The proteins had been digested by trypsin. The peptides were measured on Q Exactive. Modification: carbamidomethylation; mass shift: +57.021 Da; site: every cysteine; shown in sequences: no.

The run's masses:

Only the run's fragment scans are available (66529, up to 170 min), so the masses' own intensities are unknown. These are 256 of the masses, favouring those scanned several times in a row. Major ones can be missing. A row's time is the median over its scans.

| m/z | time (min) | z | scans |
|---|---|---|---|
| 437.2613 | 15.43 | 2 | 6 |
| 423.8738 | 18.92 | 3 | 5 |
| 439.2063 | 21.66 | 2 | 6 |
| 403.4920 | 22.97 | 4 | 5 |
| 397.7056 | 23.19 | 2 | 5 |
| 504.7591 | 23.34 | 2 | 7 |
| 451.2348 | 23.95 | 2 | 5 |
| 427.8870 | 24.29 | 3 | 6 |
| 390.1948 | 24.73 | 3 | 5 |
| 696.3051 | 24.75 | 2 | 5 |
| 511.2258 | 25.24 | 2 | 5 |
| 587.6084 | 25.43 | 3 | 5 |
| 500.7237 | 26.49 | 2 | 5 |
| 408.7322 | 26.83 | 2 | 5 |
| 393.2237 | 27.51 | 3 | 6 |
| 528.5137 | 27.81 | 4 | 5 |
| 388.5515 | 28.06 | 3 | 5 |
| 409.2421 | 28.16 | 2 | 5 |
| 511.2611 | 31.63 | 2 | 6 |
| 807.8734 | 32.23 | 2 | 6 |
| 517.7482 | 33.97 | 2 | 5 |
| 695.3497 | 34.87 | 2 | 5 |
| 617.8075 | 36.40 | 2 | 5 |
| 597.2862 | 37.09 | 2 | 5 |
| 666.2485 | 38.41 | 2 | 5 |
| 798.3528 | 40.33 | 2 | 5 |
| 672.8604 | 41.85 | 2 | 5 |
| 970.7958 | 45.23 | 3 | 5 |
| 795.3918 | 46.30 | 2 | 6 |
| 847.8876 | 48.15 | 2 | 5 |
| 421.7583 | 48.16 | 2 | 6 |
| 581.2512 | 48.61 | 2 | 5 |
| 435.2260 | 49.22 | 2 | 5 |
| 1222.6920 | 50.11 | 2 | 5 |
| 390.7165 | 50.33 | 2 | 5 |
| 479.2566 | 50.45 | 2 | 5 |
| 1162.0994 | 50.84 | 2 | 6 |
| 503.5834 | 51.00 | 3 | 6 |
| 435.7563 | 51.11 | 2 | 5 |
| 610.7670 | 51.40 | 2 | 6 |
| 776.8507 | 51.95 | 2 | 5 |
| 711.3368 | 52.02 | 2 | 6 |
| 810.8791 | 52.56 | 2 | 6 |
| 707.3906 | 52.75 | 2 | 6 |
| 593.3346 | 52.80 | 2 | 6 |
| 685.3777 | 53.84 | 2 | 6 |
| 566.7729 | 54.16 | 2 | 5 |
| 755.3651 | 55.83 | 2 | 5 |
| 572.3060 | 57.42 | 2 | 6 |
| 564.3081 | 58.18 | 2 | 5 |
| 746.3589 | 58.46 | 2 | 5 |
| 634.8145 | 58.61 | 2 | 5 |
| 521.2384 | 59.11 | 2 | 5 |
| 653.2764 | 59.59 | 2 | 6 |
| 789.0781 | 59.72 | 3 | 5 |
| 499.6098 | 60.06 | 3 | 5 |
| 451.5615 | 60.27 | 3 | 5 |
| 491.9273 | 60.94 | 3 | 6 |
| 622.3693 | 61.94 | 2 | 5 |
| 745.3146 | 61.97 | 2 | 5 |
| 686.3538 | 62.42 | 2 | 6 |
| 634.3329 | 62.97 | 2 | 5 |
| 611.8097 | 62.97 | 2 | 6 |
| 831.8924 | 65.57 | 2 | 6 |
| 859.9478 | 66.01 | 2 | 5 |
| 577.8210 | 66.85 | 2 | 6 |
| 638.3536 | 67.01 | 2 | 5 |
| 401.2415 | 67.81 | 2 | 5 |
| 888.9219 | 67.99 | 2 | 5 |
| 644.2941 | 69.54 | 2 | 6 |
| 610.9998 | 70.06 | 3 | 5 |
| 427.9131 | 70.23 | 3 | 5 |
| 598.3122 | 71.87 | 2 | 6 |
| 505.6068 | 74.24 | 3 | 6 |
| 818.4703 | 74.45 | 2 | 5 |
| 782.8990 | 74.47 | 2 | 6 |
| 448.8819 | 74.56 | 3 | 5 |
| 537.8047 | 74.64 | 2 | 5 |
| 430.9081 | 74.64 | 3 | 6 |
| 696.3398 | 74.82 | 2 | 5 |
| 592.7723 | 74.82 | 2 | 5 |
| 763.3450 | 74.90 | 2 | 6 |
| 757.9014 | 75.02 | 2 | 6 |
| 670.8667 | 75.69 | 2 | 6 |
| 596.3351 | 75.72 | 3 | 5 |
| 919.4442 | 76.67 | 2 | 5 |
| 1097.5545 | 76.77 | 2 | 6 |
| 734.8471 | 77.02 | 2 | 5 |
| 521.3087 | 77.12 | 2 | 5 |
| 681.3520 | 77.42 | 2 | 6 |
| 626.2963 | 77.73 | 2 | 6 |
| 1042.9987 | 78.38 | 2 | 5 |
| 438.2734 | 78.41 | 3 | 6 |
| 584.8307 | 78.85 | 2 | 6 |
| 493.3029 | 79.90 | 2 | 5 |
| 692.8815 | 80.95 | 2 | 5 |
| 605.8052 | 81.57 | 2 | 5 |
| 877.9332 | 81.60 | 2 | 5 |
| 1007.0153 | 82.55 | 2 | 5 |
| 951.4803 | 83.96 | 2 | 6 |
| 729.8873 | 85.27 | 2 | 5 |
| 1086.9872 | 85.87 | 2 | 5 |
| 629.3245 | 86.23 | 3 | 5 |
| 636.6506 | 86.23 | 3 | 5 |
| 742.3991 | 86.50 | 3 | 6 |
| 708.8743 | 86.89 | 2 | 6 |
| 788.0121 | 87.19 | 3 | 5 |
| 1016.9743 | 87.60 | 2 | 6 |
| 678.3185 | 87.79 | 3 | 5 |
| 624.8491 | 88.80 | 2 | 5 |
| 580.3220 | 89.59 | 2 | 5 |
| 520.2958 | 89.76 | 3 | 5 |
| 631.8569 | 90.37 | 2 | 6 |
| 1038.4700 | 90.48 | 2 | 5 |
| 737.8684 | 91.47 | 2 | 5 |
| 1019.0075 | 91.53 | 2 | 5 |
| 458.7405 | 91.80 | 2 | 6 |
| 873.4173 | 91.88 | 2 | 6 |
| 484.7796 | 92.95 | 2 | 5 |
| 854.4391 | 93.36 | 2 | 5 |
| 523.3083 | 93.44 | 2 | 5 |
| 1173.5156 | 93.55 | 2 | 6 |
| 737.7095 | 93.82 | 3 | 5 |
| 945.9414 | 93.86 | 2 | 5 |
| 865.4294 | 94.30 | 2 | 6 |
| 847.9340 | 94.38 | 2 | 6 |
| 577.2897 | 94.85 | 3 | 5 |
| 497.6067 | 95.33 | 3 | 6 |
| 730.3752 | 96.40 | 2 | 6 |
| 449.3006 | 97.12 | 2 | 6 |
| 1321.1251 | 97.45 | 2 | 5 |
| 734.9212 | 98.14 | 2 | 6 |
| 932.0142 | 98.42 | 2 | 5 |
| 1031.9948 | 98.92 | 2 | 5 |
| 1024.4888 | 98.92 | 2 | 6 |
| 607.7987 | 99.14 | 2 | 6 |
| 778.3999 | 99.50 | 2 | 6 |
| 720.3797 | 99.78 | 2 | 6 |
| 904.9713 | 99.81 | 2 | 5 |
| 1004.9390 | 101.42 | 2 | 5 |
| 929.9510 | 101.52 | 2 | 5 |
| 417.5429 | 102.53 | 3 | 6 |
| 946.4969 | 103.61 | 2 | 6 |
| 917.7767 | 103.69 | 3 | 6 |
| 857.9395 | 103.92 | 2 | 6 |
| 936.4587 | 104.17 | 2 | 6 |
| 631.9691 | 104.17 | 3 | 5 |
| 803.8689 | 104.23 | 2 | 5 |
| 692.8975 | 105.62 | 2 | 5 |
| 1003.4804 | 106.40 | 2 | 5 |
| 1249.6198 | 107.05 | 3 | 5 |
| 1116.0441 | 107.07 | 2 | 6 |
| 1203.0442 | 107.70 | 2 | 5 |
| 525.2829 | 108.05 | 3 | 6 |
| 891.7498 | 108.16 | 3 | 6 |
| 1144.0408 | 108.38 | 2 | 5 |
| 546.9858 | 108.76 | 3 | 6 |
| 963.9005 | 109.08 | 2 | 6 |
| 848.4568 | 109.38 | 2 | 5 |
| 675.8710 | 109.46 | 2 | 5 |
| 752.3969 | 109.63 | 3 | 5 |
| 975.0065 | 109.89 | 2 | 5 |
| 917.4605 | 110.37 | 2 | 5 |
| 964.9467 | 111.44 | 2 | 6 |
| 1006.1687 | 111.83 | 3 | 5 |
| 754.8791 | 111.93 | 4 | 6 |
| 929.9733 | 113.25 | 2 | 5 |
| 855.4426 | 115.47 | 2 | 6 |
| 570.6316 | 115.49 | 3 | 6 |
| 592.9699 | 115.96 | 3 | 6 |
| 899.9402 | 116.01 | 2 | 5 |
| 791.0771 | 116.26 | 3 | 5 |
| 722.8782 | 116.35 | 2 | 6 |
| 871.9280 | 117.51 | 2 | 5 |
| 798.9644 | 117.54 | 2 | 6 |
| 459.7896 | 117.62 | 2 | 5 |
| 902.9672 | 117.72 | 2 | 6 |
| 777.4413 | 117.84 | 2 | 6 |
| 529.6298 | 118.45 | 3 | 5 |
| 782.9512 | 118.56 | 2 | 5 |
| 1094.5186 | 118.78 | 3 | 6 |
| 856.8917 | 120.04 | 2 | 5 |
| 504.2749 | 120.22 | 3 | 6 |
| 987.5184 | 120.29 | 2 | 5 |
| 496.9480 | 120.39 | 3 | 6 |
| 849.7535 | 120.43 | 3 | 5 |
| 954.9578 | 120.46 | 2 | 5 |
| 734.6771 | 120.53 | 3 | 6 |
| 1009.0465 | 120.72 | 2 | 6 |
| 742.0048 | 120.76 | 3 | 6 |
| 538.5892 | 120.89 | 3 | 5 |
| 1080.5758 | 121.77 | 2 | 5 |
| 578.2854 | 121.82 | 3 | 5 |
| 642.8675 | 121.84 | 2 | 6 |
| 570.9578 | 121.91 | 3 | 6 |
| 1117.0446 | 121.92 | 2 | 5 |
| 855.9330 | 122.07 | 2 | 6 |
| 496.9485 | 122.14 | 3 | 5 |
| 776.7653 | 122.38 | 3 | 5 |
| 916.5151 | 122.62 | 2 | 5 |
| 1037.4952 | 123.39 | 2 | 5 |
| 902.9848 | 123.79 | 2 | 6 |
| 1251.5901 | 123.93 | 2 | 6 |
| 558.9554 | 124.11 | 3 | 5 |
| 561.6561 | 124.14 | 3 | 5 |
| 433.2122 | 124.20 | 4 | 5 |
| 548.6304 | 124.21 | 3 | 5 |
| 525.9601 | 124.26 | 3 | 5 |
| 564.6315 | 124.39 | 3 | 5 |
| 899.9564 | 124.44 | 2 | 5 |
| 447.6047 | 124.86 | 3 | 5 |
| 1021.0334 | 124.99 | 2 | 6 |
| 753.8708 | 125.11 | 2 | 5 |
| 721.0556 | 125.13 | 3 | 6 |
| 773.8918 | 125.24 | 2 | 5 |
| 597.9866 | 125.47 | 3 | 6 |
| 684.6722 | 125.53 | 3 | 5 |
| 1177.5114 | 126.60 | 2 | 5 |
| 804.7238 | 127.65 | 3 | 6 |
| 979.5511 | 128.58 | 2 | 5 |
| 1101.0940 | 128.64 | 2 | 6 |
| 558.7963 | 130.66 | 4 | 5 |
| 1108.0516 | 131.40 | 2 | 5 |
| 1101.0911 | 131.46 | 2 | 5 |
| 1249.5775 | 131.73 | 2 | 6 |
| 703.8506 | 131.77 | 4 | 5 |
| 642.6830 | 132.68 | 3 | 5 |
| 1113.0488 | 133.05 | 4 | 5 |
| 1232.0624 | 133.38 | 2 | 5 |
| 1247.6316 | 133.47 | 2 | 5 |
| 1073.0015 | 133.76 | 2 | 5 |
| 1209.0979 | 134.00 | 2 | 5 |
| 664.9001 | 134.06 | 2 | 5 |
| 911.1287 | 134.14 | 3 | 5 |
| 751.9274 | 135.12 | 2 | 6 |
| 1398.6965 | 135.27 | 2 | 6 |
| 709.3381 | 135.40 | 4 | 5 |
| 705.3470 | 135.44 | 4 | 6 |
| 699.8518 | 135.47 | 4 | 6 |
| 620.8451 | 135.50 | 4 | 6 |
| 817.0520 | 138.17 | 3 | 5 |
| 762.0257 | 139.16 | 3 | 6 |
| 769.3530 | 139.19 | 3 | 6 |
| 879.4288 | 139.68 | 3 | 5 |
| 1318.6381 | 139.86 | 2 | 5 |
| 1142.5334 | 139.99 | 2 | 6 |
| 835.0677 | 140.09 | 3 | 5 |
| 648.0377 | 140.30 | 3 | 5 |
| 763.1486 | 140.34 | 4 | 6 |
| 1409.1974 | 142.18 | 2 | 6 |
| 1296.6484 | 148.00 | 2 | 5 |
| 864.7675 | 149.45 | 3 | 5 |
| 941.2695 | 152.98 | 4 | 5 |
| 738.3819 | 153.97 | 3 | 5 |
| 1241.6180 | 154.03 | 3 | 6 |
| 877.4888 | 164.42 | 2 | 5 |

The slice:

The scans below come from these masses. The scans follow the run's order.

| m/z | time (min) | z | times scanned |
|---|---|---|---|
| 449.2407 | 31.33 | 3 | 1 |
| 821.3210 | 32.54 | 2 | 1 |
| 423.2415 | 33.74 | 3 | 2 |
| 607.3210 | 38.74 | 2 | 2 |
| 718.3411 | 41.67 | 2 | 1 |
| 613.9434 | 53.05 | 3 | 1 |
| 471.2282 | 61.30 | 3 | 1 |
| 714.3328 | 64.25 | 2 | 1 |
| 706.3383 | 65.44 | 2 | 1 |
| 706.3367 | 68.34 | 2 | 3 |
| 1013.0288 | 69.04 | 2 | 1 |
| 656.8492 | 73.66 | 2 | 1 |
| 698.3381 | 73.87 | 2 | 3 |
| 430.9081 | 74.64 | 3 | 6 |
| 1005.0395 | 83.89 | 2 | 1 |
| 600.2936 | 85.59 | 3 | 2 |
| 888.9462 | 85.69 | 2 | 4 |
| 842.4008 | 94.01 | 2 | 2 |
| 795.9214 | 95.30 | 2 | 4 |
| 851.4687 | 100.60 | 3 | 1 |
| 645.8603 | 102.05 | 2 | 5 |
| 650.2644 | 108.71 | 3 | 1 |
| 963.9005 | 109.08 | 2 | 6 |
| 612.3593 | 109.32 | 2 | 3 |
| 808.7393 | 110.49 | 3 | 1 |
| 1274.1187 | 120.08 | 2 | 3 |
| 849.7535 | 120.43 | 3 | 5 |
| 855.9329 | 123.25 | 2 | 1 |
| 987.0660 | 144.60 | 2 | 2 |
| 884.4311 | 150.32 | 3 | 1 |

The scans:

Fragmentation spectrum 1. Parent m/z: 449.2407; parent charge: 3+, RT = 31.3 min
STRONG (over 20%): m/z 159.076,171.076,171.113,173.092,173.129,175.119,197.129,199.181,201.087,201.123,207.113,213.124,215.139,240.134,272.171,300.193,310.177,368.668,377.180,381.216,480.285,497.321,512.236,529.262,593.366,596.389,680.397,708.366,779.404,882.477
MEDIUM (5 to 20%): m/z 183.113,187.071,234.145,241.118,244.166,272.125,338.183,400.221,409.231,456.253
Peak identities: 310.177 (y2 +YK), 381.216 (y3 +A), 480.285 (y4 +V), 593.366 (y5 +L), 680.397 (y6 +S), 409.231 (y7++ +H), 400.221 (b4), 529.262 (b5 +E), 377.180 (b7++ +HS), 240.134 (b2-H2O), 241.118 (b2-NH3), 512.236 (b5-NH3), 368.668 (b7-NH3++), 171.113 (int VA), 173.092 (int EA-CO), 173.129 (int SL-CO), 183.113 (int SL-H2O), 201.087 (int EA), 201.123 (int SL), 272.125 (int EAA), 300.193 (int SLV), 338.183 (int HSL)
Ranking:
  KEAAEHSLVAYK [99%]

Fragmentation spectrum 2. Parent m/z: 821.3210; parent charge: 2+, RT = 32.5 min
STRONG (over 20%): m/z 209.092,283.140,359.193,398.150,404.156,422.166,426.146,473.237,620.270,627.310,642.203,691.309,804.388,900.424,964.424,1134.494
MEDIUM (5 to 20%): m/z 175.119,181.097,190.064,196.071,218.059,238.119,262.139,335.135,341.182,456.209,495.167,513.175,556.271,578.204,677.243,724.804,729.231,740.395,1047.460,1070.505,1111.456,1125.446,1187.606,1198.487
Peak identities: 262.139 (y2 +DK), 359.193 (y3 +P), 473.237 (y4 +N), 620.270 (y5 +M[Oxidation]), 691.309 (y6 +A), 804.388 (y7 +L), 964.424 (y8 +C), 1111.456 (y9 +M[Oxidation]), 1198.487 (y10 +S), 341.182 (y3-H2O), 456.209 (y4-NH3), 556.271 (y5-CH4SO), 627.310 (y6-CH4SO), 740.395 (y7-CH4SO), 900.424 (y8-CH4SO), 1047.460 (y9-CH4SO), 1134.494 (y10-CH4SO), 209.092 (b2-H2O), 426.146 (b4-H2O), 513.175 (b5-H2O), 190.064 (int GC-CO), 218.059 (int GC)
Ranking:
  EPGCSM[Oxidation]CLAM[Oxidation]NPDK [99%]

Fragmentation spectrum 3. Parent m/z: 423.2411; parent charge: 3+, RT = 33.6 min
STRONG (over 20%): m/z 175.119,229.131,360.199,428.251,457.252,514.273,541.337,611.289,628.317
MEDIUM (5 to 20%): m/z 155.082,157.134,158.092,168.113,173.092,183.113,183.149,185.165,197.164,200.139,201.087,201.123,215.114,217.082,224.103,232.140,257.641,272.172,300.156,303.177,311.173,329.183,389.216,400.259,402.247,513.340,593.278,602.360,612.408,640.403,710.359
Peak identities: 175.119 (y1 +R), 232.140 (y2 +G), 303.177 (y3 +A), 360.199 (y4 +G), 457.252 (y5 +P), 229.131 (y5++), 514.273 (y6 +G), 257.641 (y6++), 628.317 (y7 +N), 200.139 (b2 +KA), 329.183 (b3 +E), 428.251 (b4 +V), 541.337 (b5 +L), 640.403 (b6 +V), 158.092 (y1-NH3), 215.114 (y2-NH3), 611.289 (y7-NH3), 710.359 (y8-NH3), 183.113 (b2-NH3), 311.173 (b3-H2O), 513.340 (a5), 612.408 (a6), 155.082 (int GP), 173.092 (int AE-CO), 201.087 (int AE), 300.156 (int AEV)
Ranking:
  KAEVLVNGPGAGR [99%]

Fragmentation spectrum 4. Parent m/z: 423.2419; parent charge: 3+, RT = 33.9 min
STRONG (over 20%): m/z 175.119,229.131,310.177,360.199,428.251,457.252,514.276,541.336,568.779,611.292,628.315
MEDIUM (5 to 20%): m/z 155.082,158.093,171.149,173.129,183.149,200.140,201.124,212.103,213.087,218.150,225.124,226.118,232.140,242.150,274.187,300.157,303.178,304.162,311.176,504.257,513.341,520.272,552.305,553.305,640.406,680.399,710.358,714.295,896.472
The same precursor as scan 3 and at about the same time. Shared peaks include that scan's y1, y2, y3, y4, y5, y5++, y6 and y7.
Peak identities: 175.119 (y1 +R), 232.140 (y2 +G), 303.178 (y3 +A), 360.199 (y4 +G), 457.252 (y5 +P), 229.131 (y5++), 514.276 (y6 +G), 628.315 (y7 +N), 200.140 (b2 +KA), 428.251 (b4 +EV), 541.336 (b5 +L), 640.406 (b6 +V), 158.093 (y1-NH3), 611.292 (y7-NH3), 710.358 (y8-NH3), 311.176 (b3-H2O), 513.341 (a5), 155.082 (int GP), 212.103 (int GPG), 226.118 (int PGA), 300.157 (int AEV)
Ranking:
  KAEVLVNGPGAGR [99%]

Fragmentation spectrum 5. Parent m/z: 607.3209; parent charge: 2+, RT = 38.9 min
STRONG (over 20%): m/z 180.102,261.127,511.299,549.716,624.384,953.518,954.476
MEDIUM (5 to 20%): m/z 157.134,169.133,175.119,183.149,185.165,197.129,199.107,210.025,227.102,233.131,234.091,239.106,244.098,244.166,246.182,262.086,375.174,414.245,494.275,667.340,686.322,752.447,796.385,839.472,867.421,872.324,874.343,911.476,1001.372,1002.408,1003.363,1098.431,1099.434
Peak identities: 175.119 (y1 +R), 414.245 (y4 +PAA), 511.299 (y5 +P), 624.384 (y6 +L), 752.447 (y7 +Q), 839.472 (y8 +S), 953.518 (y9 +N), 261.127 (b2 +LM[Oxidation]), 375.174 (b3 +N), 494.275 (y5-NH3), 197.129 (b2-CH4SO), 686.322 (b6-NH3), 233.131 (a2), 234.091 (int M[Oxidation]N-CO), 262.086 (int M[Oxidation]N)
Ranking:
  LM[Oxidation]NSQLPPAAR [99%]

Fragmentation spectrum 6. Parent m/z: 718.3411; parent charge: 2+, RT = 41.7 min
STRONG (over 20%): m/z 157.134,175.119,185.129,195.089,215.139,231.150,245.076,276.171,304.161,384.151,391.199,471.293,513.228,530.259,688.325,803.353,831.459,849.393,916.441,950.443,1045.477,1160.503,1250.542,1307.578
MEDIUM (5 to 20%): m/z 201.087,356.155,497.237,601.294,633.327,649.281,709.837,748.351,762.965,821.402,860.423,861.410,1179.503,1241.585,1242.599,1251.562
Peak identities: 175.119 (y1 +R), 304.161 (y2 +E), 530.259 (y4 +PE), 601.294 (y5 +A), 688.325 (y6 +S), 803.353 (y7 +D), 916.441 (y8 +I), 1045.477 (y9 +E), 1160.503 (y10 +D), 1307.578 (y11 +F), 276.171 (b2 +KF), 391.199 (b3 +D), 633.327 (b5 +EI), 748.351 (b6 +D), 513.228 (y4-NH3), 245.076 (int DE)
Ranking:
  KFDEIDSAPEER [99%]

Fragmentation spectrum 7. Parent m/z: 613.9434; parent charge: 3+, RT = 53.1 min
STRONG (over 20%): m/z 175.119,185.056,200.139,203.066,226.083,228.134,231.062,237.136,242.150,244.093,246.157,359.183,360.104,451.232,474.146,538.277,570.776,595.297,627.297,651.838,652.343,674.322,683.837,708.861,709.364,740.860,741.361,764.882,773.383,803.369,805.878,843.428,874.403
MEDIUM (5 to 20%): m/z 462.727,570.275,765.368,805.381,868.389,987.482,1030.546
Peak identities: 175.119 (y1 +R), 462.727 (y6++), 570.275 (y8++ +SQ), 627.297 (y9++ +N), 683.837 (y10++ +I), 740.860 (y11++ +N), 805.381 (y12++ +E), 231.062 (b2 +DD), 360.104 (b3 +E), 474.146 (b4 +N), 359.183 (y2-H2O), 538.277 (y8-CH4SO++), 595.297 (y9-CH4SO++), 651.838 (y10-CH4SO++), 708.861 (y11-CH4SO++), 773.383 (y12-CH4SO++), 203.066 (a2), 570.776 (y8++ iso1), 652.343 (y10-CH4SO++ iso1), 709.364 (y11-CH4SO++ iso1), 741.361 (y11++ iso1), 805.878 (y12++ iso1)
Ranking:
  DDENINSQPFM[Oxidation]RW[Oxidation]R [55%]
  DDENINSQP[Oxidation]FM[Oxidation]RWR [10%]
  DDENINSQP[Oxidation]FMRW[Oxidation]R [5%]
The site of the modification is ambiguous.

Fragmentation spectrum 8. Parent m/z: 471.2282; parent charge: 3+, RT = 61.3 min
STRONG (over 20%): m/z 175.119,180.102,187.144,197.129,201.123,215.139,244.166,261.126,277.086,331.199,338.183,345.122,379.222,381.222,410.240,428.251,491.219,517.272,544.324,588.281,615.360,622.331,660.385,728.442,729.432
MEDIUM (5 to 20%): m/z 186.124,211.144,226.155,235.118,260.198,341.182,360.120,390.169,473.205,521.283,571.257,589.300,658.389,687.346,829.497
Peak identities: 244.166 (y2 +PK), 331.199 (y3 +S), 428.251 (y4 +P), 588.281 (y5 +C), 687.346 (y6 +V), 261.126 (b2 +IM[Oxidation]), 390.169 (b3 +E), 491.219 (b4 +T), 226.155 (y2-H2O), 410.240 (y4-H2O), 571.257 (y5-NH3), 197.129 (b2-CH4SO), 473.205 (b4-H2O), 345.122 (int CPS)
Ranking:
  IM[Oxidation]ETFSVCPSPK [99%]

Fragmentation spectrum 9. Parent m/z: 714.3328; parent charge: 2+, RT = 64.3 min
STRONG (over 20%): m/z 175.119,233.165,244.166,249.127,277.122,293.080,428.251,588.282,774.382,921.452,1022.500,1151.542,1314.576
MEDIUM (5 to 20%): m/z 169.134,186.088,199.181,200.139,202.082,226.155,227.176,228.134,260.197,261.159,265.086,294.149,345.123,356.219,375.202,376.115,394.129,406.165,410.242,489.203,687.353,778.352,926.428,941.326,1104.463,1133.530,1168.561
Relative to scan 8, the neutral mass is about 15.99 Da heavier. The peaks in common include that scan's y2, y4, y5 and y6. Shifted by that mass: scan 8's b2 to 277.122, b3 to 406.165.
Peak identities: 244.166 (y2 +PK), 428.251 (y4 +PS), 588.282 (y5 +C), 687.353 (y6 +V), 774.382 (y7 +S), 921.452 (y8 +F), 1022.500 (y9 +T), 1151.542 (y10 +E), 1314.576 (y11 +M[Dioxidation]), 277.122 (b2 +IM[Dioxidation]), 406.165 (b3 +E), 226.155 (y2-H2O), 410.242 (y4-H2O), 1133.530 (y10-H2O), 489.203 (b4-H2O), 249.127 (a2), 265.086 (int M[Dioxidation]E-CO), 293.080 (int M[Dioxidation]E), 345.123 (int CPS), 376.115 (int M[Dioxidation]ET-H2O), 394.129 (int M[Dioxidation]ET)
Ranking:
  IM[Dioxidation]ETFSVCPSPK [90%]

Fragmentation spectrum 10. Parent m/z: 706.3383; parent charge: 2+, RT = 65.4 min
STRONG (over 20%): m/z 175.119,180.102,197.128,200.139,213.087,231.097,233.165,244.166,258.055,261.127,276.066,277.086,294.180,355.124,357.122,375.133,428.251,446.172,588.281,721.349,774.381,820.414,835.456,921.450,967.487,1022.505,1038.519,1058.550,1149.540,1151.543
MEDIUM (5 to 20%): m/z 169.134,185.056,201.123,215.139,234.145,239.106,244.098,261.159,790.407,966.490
The same neutral mass as scan 8, in a different charge state, but 4 min later. Recurring here: scan 8's b2, y2, y4 and y5.
Peak identities: 244.166 (y2 +PK), 428.251 (y4 +PS), 588.281 (y5 +C), 774.381 (y7 +SV), 921.450 (y8 +F), 1022.505 (y9 +T), 1151.543 (y10 +E), 261.127 (b2 +IM[Oxidation]), 197.128 (b2-CH4SO)
Ranking:
  IM[Oxidation]ETFSVCPSPK [99%]

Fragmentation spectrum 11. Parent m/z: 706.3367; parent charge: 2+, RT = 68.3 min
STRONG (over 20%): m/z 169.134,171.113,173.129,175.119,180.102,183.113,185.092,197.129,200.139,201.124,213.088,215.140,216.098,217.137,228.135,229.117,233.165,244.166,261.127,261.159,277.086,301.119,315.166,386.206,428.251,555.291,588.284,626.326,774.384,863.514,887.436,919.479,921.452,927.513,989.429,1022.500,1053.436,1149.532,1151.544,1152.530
Same precursor as scan 10, but 3 min later. Shared peaks include that scan's b2, y2, y4, y5, y7, y8, y9 and y10.
Peak identities: 244.166 (y2 +PK), 428.251 (y4 +PS), 588.284 (y5 +C), 774.384 (y7 +SV), 921.452 (y8 +F), 1022.500 (y9 +T), 1151.544 (y10 +E), 261.127 (b2 +IM[Oxidation]), 197.129 (b2-CH4SO)
Ranking:
  IM[Oxidation]ETFSVCPSPK [99%]

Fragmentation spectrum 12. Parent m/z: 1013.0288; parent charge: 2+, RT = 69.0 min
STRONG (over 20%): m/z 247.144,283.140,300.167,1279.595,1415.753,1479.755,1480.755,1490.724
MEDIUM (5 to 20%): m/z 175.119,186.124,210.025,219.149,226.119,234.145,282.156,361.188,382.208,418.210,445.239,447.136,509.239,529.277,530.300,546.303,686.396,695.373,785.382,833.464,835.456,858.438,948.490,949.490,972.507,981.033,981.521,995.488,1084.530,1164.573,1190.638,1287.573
Peak identities: 234.145 (y2 +SK), 509.239 (y4 +M[Oxidation]Q), 785.382 (y6 +YI), 1084.530 (y9 +EAV), 1479.755 (y13), 247.144 (b2 +FV), 361.188 (b3 +N), 418.210 (b4 +G), 546.303 (b5 +K), 445.239 (y4-CH4SO), 1190.638 (y11-CH4SO), 1415.753 (y13-CH4SO), 529.277 (b5-NH3), 219.149 (a2), 981.033 (precursor-CH4SO++), 283.140 (int PQG), 300.167 (int NGK), 1480.755 (y13 iso1)
Ranking:
  FVNGKPQGIEAVYIM[Oxidation]QSK [90%]

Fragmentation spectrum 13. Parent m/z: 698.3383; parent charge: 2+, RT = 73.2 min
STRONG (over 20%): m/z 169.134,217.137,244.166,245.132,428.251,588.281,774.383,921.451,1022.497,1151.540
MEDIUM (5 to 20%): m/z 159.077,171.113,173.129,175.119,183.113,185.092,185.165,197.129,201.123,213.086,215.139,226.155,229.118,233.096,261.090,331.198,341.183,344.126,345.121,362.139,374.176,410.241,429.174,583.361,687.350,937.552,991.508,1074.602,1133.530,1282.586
Against scan 11, this peptide measures about 16.00 Da lighter. Shared peaks include scan 11's y2, y4, y5, y7, y8, y9 and y10. Moved by the same mass: that scan's b2 to 245.132.
Peak identities: 244.166 (y2 +PK), 331.198 (y3 +S), 428.251 (y4 +P), 588.281 (y5 +C), 687.350 (y6 +V), 774.383 (y7 +S), 921.451 (y8 +F), 1022.497 (y9 +T), 1151.540 (y10 +E), 1282.586 (y11 +M), 245.132 (b2 +IM), 374.176 (b3 +E), 226.155 (y2-H2O), 410.241 (y4-H2O), 1133.530 (y10-H2O), 217.137 (a2), 185.092 (int PS), 233.096 (int ME-CO), 261.090 (int ME), 344.126 (int MET-H2O), 345.121 (int CPS), 362.139 (int MET)
Ranking:
  IMETFSVCPSPK [99%]

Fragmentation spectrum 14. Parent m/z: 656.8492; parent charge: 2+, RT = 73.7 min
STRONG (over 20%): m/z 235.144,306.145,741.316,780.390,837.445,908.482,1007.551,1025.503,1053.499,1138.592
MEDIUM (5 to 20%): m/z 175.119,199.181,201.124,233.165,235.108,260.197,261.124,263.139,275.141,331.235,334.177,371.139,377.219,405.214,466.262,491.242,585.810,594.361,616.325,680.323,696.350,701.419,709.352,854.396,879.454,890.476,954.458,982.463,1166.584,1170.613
Peak identities: 260.197 (y2 +LK), 331.235 (y3 +A), 837.445 (y8), 908.482 (y9 +A), 1007.551 (y10 +V), 1170.613 (y11 +Y), 585.810 (y11++), 306.145 (b3 +AAY), 405.214 (b4 +V), 741.316 (b8), 854.396 (b9 +L), 982.463 (b10 +Q), 1053.499 (b11 +A), 1166.584 (b12 +L), 890.476 (y9-H2O), 377.219 (a4), 1025.503 (a11), 1138.592 (a12), 235.108 (int AY), 235.144 (int YV-CO), 263.139 (int YV), 334.177 (int AYV)
Ranking:
  AAYVAGADLQALK + a sodium ion in place of a proton (+21.982 Da) (site open) [90%]

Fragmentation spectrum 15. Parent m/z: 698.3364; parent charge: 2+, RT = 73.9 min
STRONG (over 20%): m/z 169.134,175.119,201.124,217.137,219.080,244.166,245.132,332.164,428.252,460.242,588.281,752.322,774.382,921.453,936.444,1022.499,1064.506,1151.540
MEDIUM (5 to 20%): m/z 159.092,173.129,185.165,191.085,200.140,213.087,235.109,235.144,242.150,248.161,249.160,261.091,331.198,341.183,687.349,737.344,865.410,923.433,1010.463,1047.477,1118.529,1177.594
Same precursor as scan 13. Recurring here: scan 13's y3, y4, y5, y6, y7, y8, y9 and y10.
Peak identities: 244.166 (y2 +PK), 331.198 (y3 +S), 428.252 (y4 +P), 588.281 (y5 +C), 687.349 (y6 +V), 774.382 (y7 +S), 921.453 (y8 +F), 1022.499 (y9 +T), 1151.540 (y10 +E), 245.132 (b2 +IM), 217.137 (a2), 235.109 (int FS), 261.091 (int ME)
Ranking:
  IMETFSVCPSPK [99%]

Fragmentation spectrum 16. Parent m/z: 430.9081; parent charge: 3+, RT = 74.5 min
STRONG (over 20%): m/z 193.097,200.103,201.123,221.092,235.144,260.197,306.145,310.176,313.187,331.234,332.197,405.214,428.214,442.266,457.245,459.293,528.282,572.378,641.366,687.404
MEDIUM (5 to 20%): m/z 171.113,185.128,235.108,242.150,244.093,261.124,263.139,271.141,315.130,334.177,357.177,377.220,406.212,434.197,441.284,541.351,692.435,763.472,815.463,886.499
Compared with scan 14, this peptide measures about 21.98 Da lighter. The peaks in common include that scan's b3, b4, y2 and y3. Shifted by that mass: scan 14's y8 to 815.463, y9 to 886.499.
Peak identities: 260.197 (y2 +LK), 331.234 (y3 +A), 459.293 (y4 +Q), 572.378 (y5 +L), 687.404 (y6 +D), 815.463 (y8 +GA), 886.499 (y9 +A), 306.145 (b3 +AAY), 405.214 (b4 +V), 441.284 (y4-H2O), 442.266 (y4-NH3), 377.220 (a4), 200.103 (int AGA), 244.093 (int GAD), 313.187 (int LQA), 315.130 (int AGAD), 334.177 (int AYV), 357.177 (int DLQ), 428.214 (int ADLQ)
Ranking:
  AAYVAGADLQALK [99%]

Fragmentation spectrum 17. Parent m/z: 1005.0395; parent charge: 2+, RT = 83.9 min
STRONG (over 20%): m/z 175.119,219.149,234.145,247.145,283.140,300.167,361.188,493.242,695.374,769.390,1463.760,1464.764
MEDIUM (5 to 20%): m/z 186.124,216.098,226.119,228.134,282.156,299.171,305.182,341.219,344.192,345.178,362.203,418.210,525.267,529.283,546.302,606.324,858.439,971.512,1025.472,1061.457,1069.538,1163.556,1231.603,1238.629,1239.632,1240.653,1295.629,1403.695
Compared with scan 12, this peptide measures about 15.98 Da lighter. Recurring here: scan 12's b2, b3, b4, b5 and y2. Moved by the same mass: scan 12's y6 to 769.390, y13 to 1463.760.
Peak identities: 234.145 (y2 +SK), 362.203 (y3 +Q), 493.242 (y4 +M), 606.324 (y5 +I), 769.390 (y6 +Y), 1238.629 (y11), 1463.760 (y13 +PQ), 247.145 (b2 +FV), 361.188 (b3 +N), 418.210 (b4 +G), 546.302 (b5 +K), 1240.653 (b12), 344.192 (y3-H2O), 345.178 (y3-NH3), 529.283 (b5-NH3), 219.149 (a2), 186.124 (int GK), 216.098 (int QS), 226.119 (int PQ), 283.140 (int PQG), 299.171 (int QGI), 300.167 (int NGK), 525.267 (int PQGIE), 1239.632 (y11 iso1), 1464.764 (y13 iso1)
Ranking:
  FVNGKPQGIEAVYIMQSK [99%]

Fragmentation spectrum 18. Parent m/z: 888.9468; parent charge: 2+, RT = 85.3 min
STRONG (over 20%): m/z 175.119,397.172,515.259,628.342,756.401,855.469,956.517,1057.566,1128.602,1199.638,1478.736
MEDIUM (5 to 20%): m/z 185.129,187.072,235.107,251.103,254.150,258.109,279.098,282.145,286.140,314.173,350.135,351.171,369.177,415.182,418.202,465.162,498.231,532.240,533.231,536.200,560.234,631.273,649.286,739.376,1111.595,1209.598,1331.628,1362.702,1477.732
Peak identities: 175.119 (y1 +R), 418.202 (y4 +GGE), 515.259 (y5 +P), 628.342 (y6 +L), 756.401 (y7 +Q), 855.469 (y8 +V), 956.517 (y9 +T), 1057.566 (y10 +T), 1128.602 (y11 +A), 1199.638 (y12 +A), 1362.702 (y13 +Y), 1477.732 (y14 +D), 739.376 (y14++), 187.072 (b2 +EG), 415.182 (b4 +LD), 649.286 (b6 +YA), 498.231 (y5-NH3), 282.145 (b3-H2O), 397.172 (b4-H2O), 560.234 (b5-H2O), 631.273 (b6-H2O), 235.107 (int YA), 251.103 (int DY-CO), 279.098 (int DY), 286.140 (int GLD), 350.135 (int DYA), 1478.736 (y14 iso1)
Ranking:
  EGLDYAATTVQLPGGER [99%]

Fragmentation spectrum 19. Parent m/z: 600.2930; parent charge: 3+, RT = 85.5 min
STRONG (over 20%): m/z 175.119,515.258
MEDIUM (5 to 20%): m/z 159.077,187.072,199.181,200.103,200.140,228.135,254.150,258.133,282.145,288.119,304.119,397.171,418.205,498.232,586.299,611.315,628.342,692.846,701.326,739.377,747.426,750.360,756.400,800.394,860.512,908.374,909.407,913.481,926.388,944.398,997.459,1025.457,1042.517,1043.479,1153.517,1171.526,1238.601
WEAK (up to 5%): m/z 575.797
Peak identities: no assignments
Ranking: no peptide assigned

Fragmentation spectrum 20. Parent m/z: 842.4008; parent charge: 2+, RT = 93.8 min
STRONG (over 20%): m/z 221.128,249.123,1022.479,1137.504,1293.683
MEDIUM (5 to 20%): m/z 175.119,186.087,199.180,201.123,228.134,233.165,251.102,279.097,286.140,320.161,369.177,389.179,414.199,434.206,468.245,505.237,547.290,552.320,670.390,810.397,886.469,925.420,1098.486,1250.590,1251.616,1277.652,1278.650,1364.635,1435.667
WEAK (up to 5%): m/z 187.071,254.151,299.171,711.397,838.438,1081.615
Peak identities: 175.119 (y1 +R), 552.320 (y4 +LTY), 810.397 (y6 +EE), 925.420 (y7 +D), 1022.479 (y8 +P), 1137.504 (y9 +D), 1250.590 (y10 +L), 1364.635 (y11 +N), 1435.667 (y12 +A), 249.123 (b2 +TF), 320.161 (b3 +A), 434.206 (b4 +N), 547.290 (b5 +L), 221.128 (a2), 186.087 (int AN), 228.134 (int NL), 299.171 (int ANL), 414.199 (int ANLD)
Ranking:
  TFANLDPDEELTYR [99%]

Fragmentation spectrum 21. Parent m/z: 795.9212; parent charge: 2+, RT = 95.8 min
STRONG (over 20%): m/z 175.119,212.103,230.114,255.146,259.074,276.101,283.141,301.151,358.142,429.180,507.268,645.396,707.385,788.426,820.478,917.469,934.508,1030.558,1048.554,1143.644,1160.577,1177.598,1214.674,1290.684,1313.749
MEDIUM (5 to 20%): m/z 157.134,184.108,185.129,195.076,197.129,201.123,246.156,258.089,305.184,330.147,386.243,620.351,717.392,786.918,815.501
Peak identities: 175.119 (y1 +R), 717.392 (y6), 788.426 (y7 +A), 917.469 (y8 +E), 1030.558 (y9 +I), 1143.644 (y10 +L), 1214.674 (y11 +A), 1313.749 (y12 +V), 276.101 (b2 +QM[Oxidation]), 507.268 (y9-NH3++), 212.103 (b2-CH4SO), 258.089 (b2-H2O), 259.074 (b2-NH3), 358.142 (b3-NH3), 429.180 (b4-NH3), 283.141 (int ATQ-H2O), 301.151 (int ATQ)
Ranking:
  QM[Oxidation]VALIEATQLAER via the M+2 peak [90%]

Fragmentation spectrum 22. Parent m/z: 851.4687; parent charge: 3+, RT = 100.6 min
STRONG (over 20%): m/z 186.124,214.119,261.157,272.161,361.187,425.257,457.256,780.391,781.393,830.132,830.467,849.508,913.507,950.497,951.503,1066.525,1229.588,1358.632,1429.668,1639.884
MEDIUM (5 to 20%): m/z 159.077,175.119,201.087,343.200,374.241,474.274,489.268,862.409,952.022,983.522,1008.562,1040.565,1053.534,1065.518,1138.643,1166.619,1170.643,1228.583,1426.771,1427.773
Peak identities: 175.119 (y1 +R), 913.507 (y8), 457.256 (y8++), 983.522 (y18++), 214.119 (b2 +NV), 361.187 (b3 +F), 474.274 (b4 +I), 1639.884 (b15), 849.508 (y8-CH4SO), 425.257 (y8-CH4SO++), 952.022 (b18-H2O++), 186.124 (a2), 830.132 (precursor-CH4SO+++), 343.200 (int IGAT), 374.241 (int FII), 830.467 (precursor-CH4SO+++ iso1)
Ranking:
  NVFIIGATNRPDIIDPALM[Oxidation]RPGR [90%]

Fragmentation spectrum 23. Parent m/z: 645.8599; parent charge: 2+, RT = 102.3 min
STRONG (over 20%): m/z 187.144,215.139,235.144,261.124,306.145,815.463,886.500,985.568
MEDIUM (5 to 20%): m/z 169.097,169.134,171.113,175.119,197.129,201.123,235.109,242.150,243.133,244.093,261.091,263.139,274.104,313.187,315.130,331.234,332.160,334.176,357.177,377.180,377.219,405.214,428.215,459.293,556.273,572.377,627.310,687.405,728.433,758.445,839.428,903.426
The same neutral mass as scan 16, in a different charge state, but 28 min later. Recurring here: scan 16's b3, b4, y3, y4, y5, y6, y8 and y9.
Peak identities: 331.234 (y3 +ALK), 459.293 (y4 +Q), 572.377 (y5 +L), 687.405 (y6 +D), 758.445 (y7 +A), 815.463 (y8 +G), 886.500 (y9 +A), 985.568 (y10 +V), 306.145 (b3 +AAY), 405.214 (b4 +V), 377.219 (a4), 171.113 (int VA), 235.109 (int AY), 235.144 (int YV-CO), 242.150 (int LQ), 244.093 (int GAD), 263.139 (int YV), 313.187 (int LQA), 315.130 (int AGAD), 334.176 (int AYV), 357.177 (int DLQ), 428.215 (int ADLQ)
Ranking:
  AAYVAGADLQALK [99%]

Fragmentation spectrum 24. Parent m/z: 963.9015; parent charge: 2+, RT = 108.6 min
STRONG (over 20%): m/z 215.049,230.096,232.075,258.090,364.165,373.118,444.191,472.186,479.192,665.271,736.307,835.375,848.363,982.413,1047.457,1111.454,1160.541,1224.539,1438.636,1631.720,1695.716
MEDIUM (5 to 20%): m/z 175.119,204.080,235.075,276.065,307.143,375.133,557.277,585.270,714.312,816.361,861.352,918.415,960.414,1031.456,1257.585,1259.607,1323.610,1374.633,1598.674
Peak identities: 307.143 (y2 +CK), 364.165 (y3 +G), 479.192 (y4 +D), 665.271 (y5 +W), 736.307 (y6 +A), 835.375 (y7 +V), 982.413 (y8 +M[Oxidation]), 1111.454 (y9 +E), 1224.539 (y10 +L), 1323.610 (y11 +V), 1438.636 (y12 +D), 1598.674 (y13 +C), 1695.716 (y14 +P), 848.363 (y14++), 232.075 (b2 +AC), 918.415 (y8-CH4SO), 1047.457 (y9-CH4SO), 1160.541 (y10-CH4SO), 1259.607 (y11-CH4SO), 1374.633 (y12-CH4SO), 1631.720 (y14-CH4SO), 816.361 (y14-CH4SO++), 204.080 (a2), 230.096 (int CP-CO), 258.090 (int CP), 276.065 (int CD), 373.118 (int PCD), 375.133 (int CDV), 472.186 (int PCDV), 585.270 (int PCDVL), 714.312 (int PCDVLE)
Ranking:
  ACPCDVLEM[Oxidation]VAWDGCK [99%]

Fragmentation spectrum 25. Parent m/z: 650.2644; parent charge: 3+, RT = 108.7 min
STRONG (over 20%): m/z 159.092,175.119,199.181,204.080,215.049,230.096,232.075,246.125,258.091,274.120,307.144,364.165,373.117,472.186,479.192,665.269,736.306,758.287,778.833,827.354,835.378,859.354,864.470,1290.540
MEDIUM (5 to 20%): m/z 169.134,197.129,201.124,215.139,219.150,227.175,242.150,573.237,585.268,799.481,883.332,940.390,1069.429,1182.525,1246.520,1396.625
Relative to scan 24, this peptide measures about 21.98 Da heavier. Recurring here: scan 24's b2, y2, y3, y4, y5, y6 and y7. Moved by the same mass, divided by the ion's charge: scan 24's y10 to 1246.520, y14++ to 859.354.
Peak identities: 307.144 (y2 +CK), 364.165 (y3 +G), 479.192 (y4 +D), 665.269 (y5 +W), 736.306 (y6 +A), 835.378 (y7 +V), 1246.520 (y10 +LE[Cation:Na]M[Oxidation]), 859.354 (y14++), 573.237 (y14+++), 232.075 (b2 +AC), 1182.525 (y10-CH4SO), 1396.625 (y12-CH4SO), 827.354 (y14-CH4SO++), 204.080 (a2), 230.096 (int CP-CO), 258.091 (int CP), 373.117 (int PCD), 472.186 (int PCDV), 585.268 (int PCDVL), 159.092 (imm. W)
Ranking:
  ACPCDVLEM[Oxidation]VAWDGCK plus a sodium ion in place of a proton (+21.982 Da), site not determined [90%]

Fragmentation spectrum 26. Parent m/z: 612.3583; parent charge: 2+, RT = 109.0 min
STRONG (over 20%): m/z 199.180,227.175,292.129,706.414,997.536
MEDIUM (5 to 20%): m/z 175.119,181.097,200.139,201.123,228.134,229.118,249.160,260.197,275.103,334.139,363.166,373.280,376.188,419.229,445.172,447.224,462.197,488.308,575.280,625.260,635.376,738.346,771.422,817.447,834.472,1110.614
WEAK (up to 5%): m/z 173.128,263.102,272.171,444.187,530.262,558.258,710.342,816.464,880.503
Peak identities: 260.197 (y2 +IK), 373.280 (y3 +I), 488.308 (y4 +D), 635.376 (y5 +F), 706.414 (y6 +A), 834.472 (y7 +Q), 997.536 (y8 +Y), 1110.614 (y9 +I), 227.175 (b2 +II), 816.464 (y7-H2O), 817.447 (y7-NH3), 199.180 (a2), 201.123 (int DI-CO), 229.118 (int DI), 263.102 (int FD), 292.129 (int YQ), 334.139 (int AFD), 363.166 (int YQA), 376.188 (int FDI), 447.224 (int AFDI), 462.197 (int QAFD)
Ranking:
  IIYQAFDIIK [99%]

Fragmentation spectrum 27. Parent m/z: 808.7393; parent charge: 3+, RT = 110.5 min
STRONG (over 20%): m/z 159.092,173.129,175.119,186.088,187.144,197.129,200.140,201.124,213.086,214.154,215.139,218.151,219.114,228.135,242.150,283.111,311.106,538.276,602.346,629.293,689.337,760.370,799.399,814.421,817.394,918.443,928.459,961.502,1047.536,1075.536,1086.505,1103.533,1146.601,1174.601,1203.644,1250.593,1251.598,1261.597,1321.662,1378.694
Peak identities: 218.151 (y2 +AK), 689.337 (y6), 760.370 (y7 +A), 817.394 (y8 +G), 918.443 (y9 +T), 1103.533 (y11 +GQ), 1250.593 (y12 +F), 186.088 (b2 +GQ), 602.346 (b5 +LFR), 814.421 (b7 +PD), 928.459 (b8 +N), 1075.536 (b9 +F), 538.276 (b9++), 1174.601 (b10 +V), 1321.662 (b11 +F), 1378.694 (b12 +G), 200.140 (y2-H2O), 201.124 (y2-NH3), 1086.505 (y11-NH3), 1047.536 (a9), 1146.601 (a10), 213.086 (int PD), 214.154 (int QL-CO), 242.150 (int QL), 159.092 (imm. W), 1251.598 (y12 iso1)
Ranking:
  GQLFRPDNFVFGQTGAGNNWAK [50%]
  GQIFRPDNFVFGQTGAGNNWAK [50%]
I/L variants: identical fragment masses.

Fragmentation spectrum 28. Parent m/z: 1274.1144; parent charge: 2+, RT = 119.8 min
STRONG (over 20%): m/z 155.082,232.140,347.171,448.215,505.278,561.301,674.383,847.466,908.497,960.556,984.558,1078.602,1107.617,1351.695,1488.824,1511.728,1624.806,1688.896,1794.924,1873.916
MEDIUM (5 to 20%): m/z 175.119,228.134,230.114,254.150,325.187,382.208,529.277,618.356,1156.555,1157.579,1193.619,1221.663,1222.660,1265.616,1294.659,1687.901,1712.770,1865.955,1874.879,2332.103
Peak identities: 175.119 (y1 +R), 232.140 (y2 +G), 448.215 (y4 +TD), 561.301 (y5 +I), 674.383 (y6 +L), 908.497 (y8 +PH), 1078.602 (y10 +GL), 1193.619 (y11 +D), 1294.659 (y12 +T), 1351.695 (y13 +G), 1511.728 (y14 +C), 1624.806 (y15 +L), 1794.924 (y17 +GL), 1865.955 (y18 +A), 347.171 (b3 +FAQ), 1156.555 (y22-NH3++), 1265.616 (precursor-NH3++)
Ranking:
  FAQYGDAGLLCGTDGLPHLITDGR [90%]

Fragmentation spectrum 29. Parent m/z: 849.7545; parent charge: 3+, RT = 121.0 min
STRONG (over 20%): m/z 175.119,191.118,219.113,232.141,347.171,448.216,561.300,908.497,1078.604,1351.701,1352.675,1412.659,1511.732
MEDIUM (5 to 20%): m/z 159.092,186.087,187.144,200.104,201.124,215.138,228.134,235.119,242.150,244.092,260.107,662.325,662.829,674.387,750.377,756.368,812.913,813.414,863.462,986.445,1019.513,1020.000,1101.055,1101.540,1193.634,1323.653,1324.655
The same neutral mass as scan 28, in a different charge state. Recurring here: scan 28's y4, y5, y6, y8, y10, y11, y13 and y14.
Peak identities: 175.119 (y1 +R), 232.141 (y2 +G), 448.216 (y4 +TD), 561.300 (y5 +I), 674.387 (y6 +L), 908.497 (y8 +PH), 1078.604 (y10 +GL), 1193.634 (y11 +D), 1351.701 (y13 +GT), 1511.732 (y14 +C), 756.368 (y14++), 812.913 (y15++ +L), 1019.513 (y20++), 219.113 (b2 +FA), 347.171 (b3 +Q), 1101.055 (b21++), 191.118 (a2), 187.144 (int IT-CO), 200.104 (int AQ), 215.138 (int IT), 235.119 (int PH), 242.150 (int AGL), 244.092 (int GDA), 813.414 (y15++ iso1)
Ranking:
  FAQYGDAGLLCGTDGLPHLITDGR [99%]

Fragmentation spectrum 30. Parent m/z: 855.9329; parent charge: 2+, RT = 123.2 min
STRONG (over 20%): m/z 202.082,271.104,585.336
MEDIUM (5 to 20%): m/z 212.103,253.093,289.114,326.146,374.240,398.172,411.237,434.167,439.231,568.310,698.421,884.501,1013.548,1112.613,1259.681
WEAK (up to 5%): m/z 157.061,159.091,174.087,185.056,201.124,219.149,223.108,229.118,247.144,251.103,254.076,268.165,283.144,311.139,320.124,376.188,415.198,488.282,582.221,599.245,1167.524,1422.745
Peak identities: 374.240 (y3 +NIK), 488.282 (y4 +N), 585.336 (y5 +P), 698.421 (y6 +I), 884.501 (y7 +W), 1013.548 (y8 +E), 1112.613 (y9 +V), 1259.681 (y10 +F), 1422.745 (y11 +Y), 202.082 (b2 +NS), 289.114 (b3 +S), 599.245 (b5 +YF), 568.310 (y5-NH3), 185.056 (b2-NH3), 271.104 (b3-H2O), 434.167 (b4-H2O), 582.221 (b5-NH3), 174.087 (a2), 201.124 (int VE-CO), 212.103 (int PN), 219.149 (int FV-CO), 223.108 (int SY-CO), 229.118 (int VE), 247.144 (int FV), 251.103 (int SY), 283.144 (int YF-CO), 311.139 (int YF), 326.146 (int PNN), 376.188 (int FVE), 398.172 (int SYF), 415.198 (int VEW), 439.231 (int IPNN), 159.091 (imm. W)
Ranking:
  NSSYFVEWIPNNIK [99%]

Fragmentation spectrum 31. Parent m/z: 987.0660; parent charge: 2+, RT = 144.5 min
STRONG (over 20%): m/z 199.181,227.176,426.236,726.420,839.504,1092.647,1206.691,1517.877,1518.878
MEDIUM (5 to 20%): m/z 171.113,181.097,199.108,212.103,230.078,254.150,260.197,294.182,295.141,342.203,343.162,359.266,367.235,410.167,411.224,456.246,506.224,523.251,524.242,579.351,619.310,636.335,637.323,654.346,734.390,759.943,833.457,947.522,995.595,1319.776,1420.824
Peak identities: 260.197 (y2 +LK), 359.266 (y3 +V), 579.351 (y5 +GY), 726.420 (y6 +F), 839.504 (y7 +I), 995.595 (y9 +GV), 1092.647 (y10 +P), 1206.691 (y11 +N), 1319.776 (y12 +L), 1420.824 (y13 +T), 1517.877 (y14 +P), 227.176 (b2 +II), 342.203 (b3 +D), 456.246 (b4 +N), 654.346 (b6 +PT), 636.335 (b6-H2O), 637.323 (b6-NH3), 199.181 (a2), 171.113 (int PT-CO), 181.097 (int PT-H2O), 199.108 (int PT), 212.103 (int NP), 230.078 (int DN), 254.150 (int PGV), 343.162 (int IDN), 367.235 (int PGVI), 426.236 (int NPTL), 1518.878 (y14 iso1)
Ranking:
  IIDNPTLNPGVIFGYVLK [99%]

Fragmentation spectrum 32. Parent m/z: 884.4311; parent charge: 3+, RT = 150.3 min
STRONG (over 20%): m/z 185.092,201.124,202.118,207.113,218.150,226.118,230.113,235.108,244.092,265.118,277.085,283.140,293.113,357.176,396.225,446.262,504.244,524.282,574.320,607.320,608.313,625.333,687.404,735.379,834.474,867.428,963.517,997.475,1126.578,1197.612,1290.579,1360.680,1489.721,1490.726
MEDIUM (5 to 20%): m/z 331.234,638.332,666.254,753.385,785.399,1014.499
Peak identities: 218.150 (y2 +AK), 331.234 (y3 +I), 446.262 (y4 +D), 574.320 (y5 +Q), 687.404 (y6 +L), 834.474 (y7 +F), 963.517 (y8 +E), 1126.578 (y9 +Y), 1197.612 (y10 +A), 1360.680 (y11 +Y), 1489.721 (y12 +E), 230.113 (b2 +QT), 201.124 (y2-NH3), 997.475 (b9-H2O), 202.118 (a2), 207.113 (int YA-CO), 235.108 (int YA), 244.092 (int QD), 265.118 (int EY-CO), 277.085 (int M[Oxidation]E), 293.113 (int EY), 357.176 (int LQD), 504.244 (int FLQD), 1490.726 (y12 iso1)
Ranking:
  QTPEGLQNFM[Oxidation]EYAYEFLQDIAK [90%]

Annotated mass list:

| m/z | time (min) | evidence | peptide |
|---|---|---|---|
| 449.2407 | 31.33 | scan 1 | KEAAEHSLVAYK |
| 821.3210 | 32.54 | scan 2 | EPGCSM[Oxidation]CLAM[Oxidation]NPDK |
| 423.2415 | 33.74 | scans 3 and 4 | KAEVLVNGPGAGR |
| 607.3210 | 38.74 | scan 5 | LM[Oxidation]NSQLPPAAR |
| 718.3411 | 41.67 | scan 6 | KFDEIDSAPEER |
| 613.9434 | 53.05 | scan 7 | DDENINSQPFM[Oxidation]RW[Oxidation]R (uncertain) |
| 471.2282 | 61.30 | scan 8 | IM[Oxidation]ETFSVCPSPK |
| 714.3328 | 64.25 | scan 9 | IM[Dioxidation]ETFSVCPSPK |
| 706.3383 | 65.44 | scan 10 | IM[Oxidation]ETFSVCPSPK |
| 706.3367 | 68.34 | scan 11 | IM[Oxidation]ETFSVCPSPK |
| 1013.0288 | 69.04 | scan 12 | FVNGKPQGIEAVYIM[Oxidation]QSK |
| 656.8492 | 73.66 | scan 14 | AAYVAGADLQALK and a sodium ion in place of a proton (+21.982 Da), position not fixed by the fragments |
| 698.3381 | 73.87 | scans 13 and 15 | IMETFSVCPSPK |
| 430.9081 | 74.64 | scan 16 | AAYVAGADLQALK |
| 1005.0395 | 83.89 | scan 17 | FVNGKPQGIEAVYIMQSK |
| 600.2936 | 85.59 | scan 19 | unknown |
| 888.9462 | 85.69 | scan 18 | EGLDYAATTVQLPGGER |
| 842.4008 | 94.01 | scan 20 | TFANLDPDEELTYR |
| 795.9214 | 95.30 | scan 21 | QM[Oxidation]VALIEATQLAER via the M+2 peak |
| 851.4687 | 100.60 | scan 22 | NVFIIGATNRPDIIDPALM[Oxidation]RPGR |
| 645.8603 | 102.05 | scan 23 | AAYVAGADLQALK |
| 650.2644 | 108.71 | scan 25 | ACPCDVLEM[Oxidation]VAWDGCK plus a sodium ion in place of a proton (+21.982 Da), site not determined |
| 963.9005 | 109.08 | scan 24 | ACPCDVLEM[Oxidation]VAWDGCK |
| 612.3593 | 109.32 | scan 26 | IIYQAFDIIK |
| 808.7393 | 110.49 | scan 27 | GQLFRPDNFVFGQTGAGNNWAK (I or L uncertain) |
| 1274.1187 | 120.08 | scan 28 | FAQYGDAGLLCGTDGLPHLITDGR |
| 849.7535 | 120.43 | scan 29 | FAQYGDAGLLCGTDGLPHLITDGR |
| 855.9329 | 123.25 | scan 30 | NSSYFVEWIPNNIK |
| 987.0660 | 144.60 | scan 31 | IIDNPTLNPGVIFGYVLK |
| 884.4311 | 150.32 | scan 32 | QTPEGLQNFM[Oxidation]EYAYEFLQDIAK |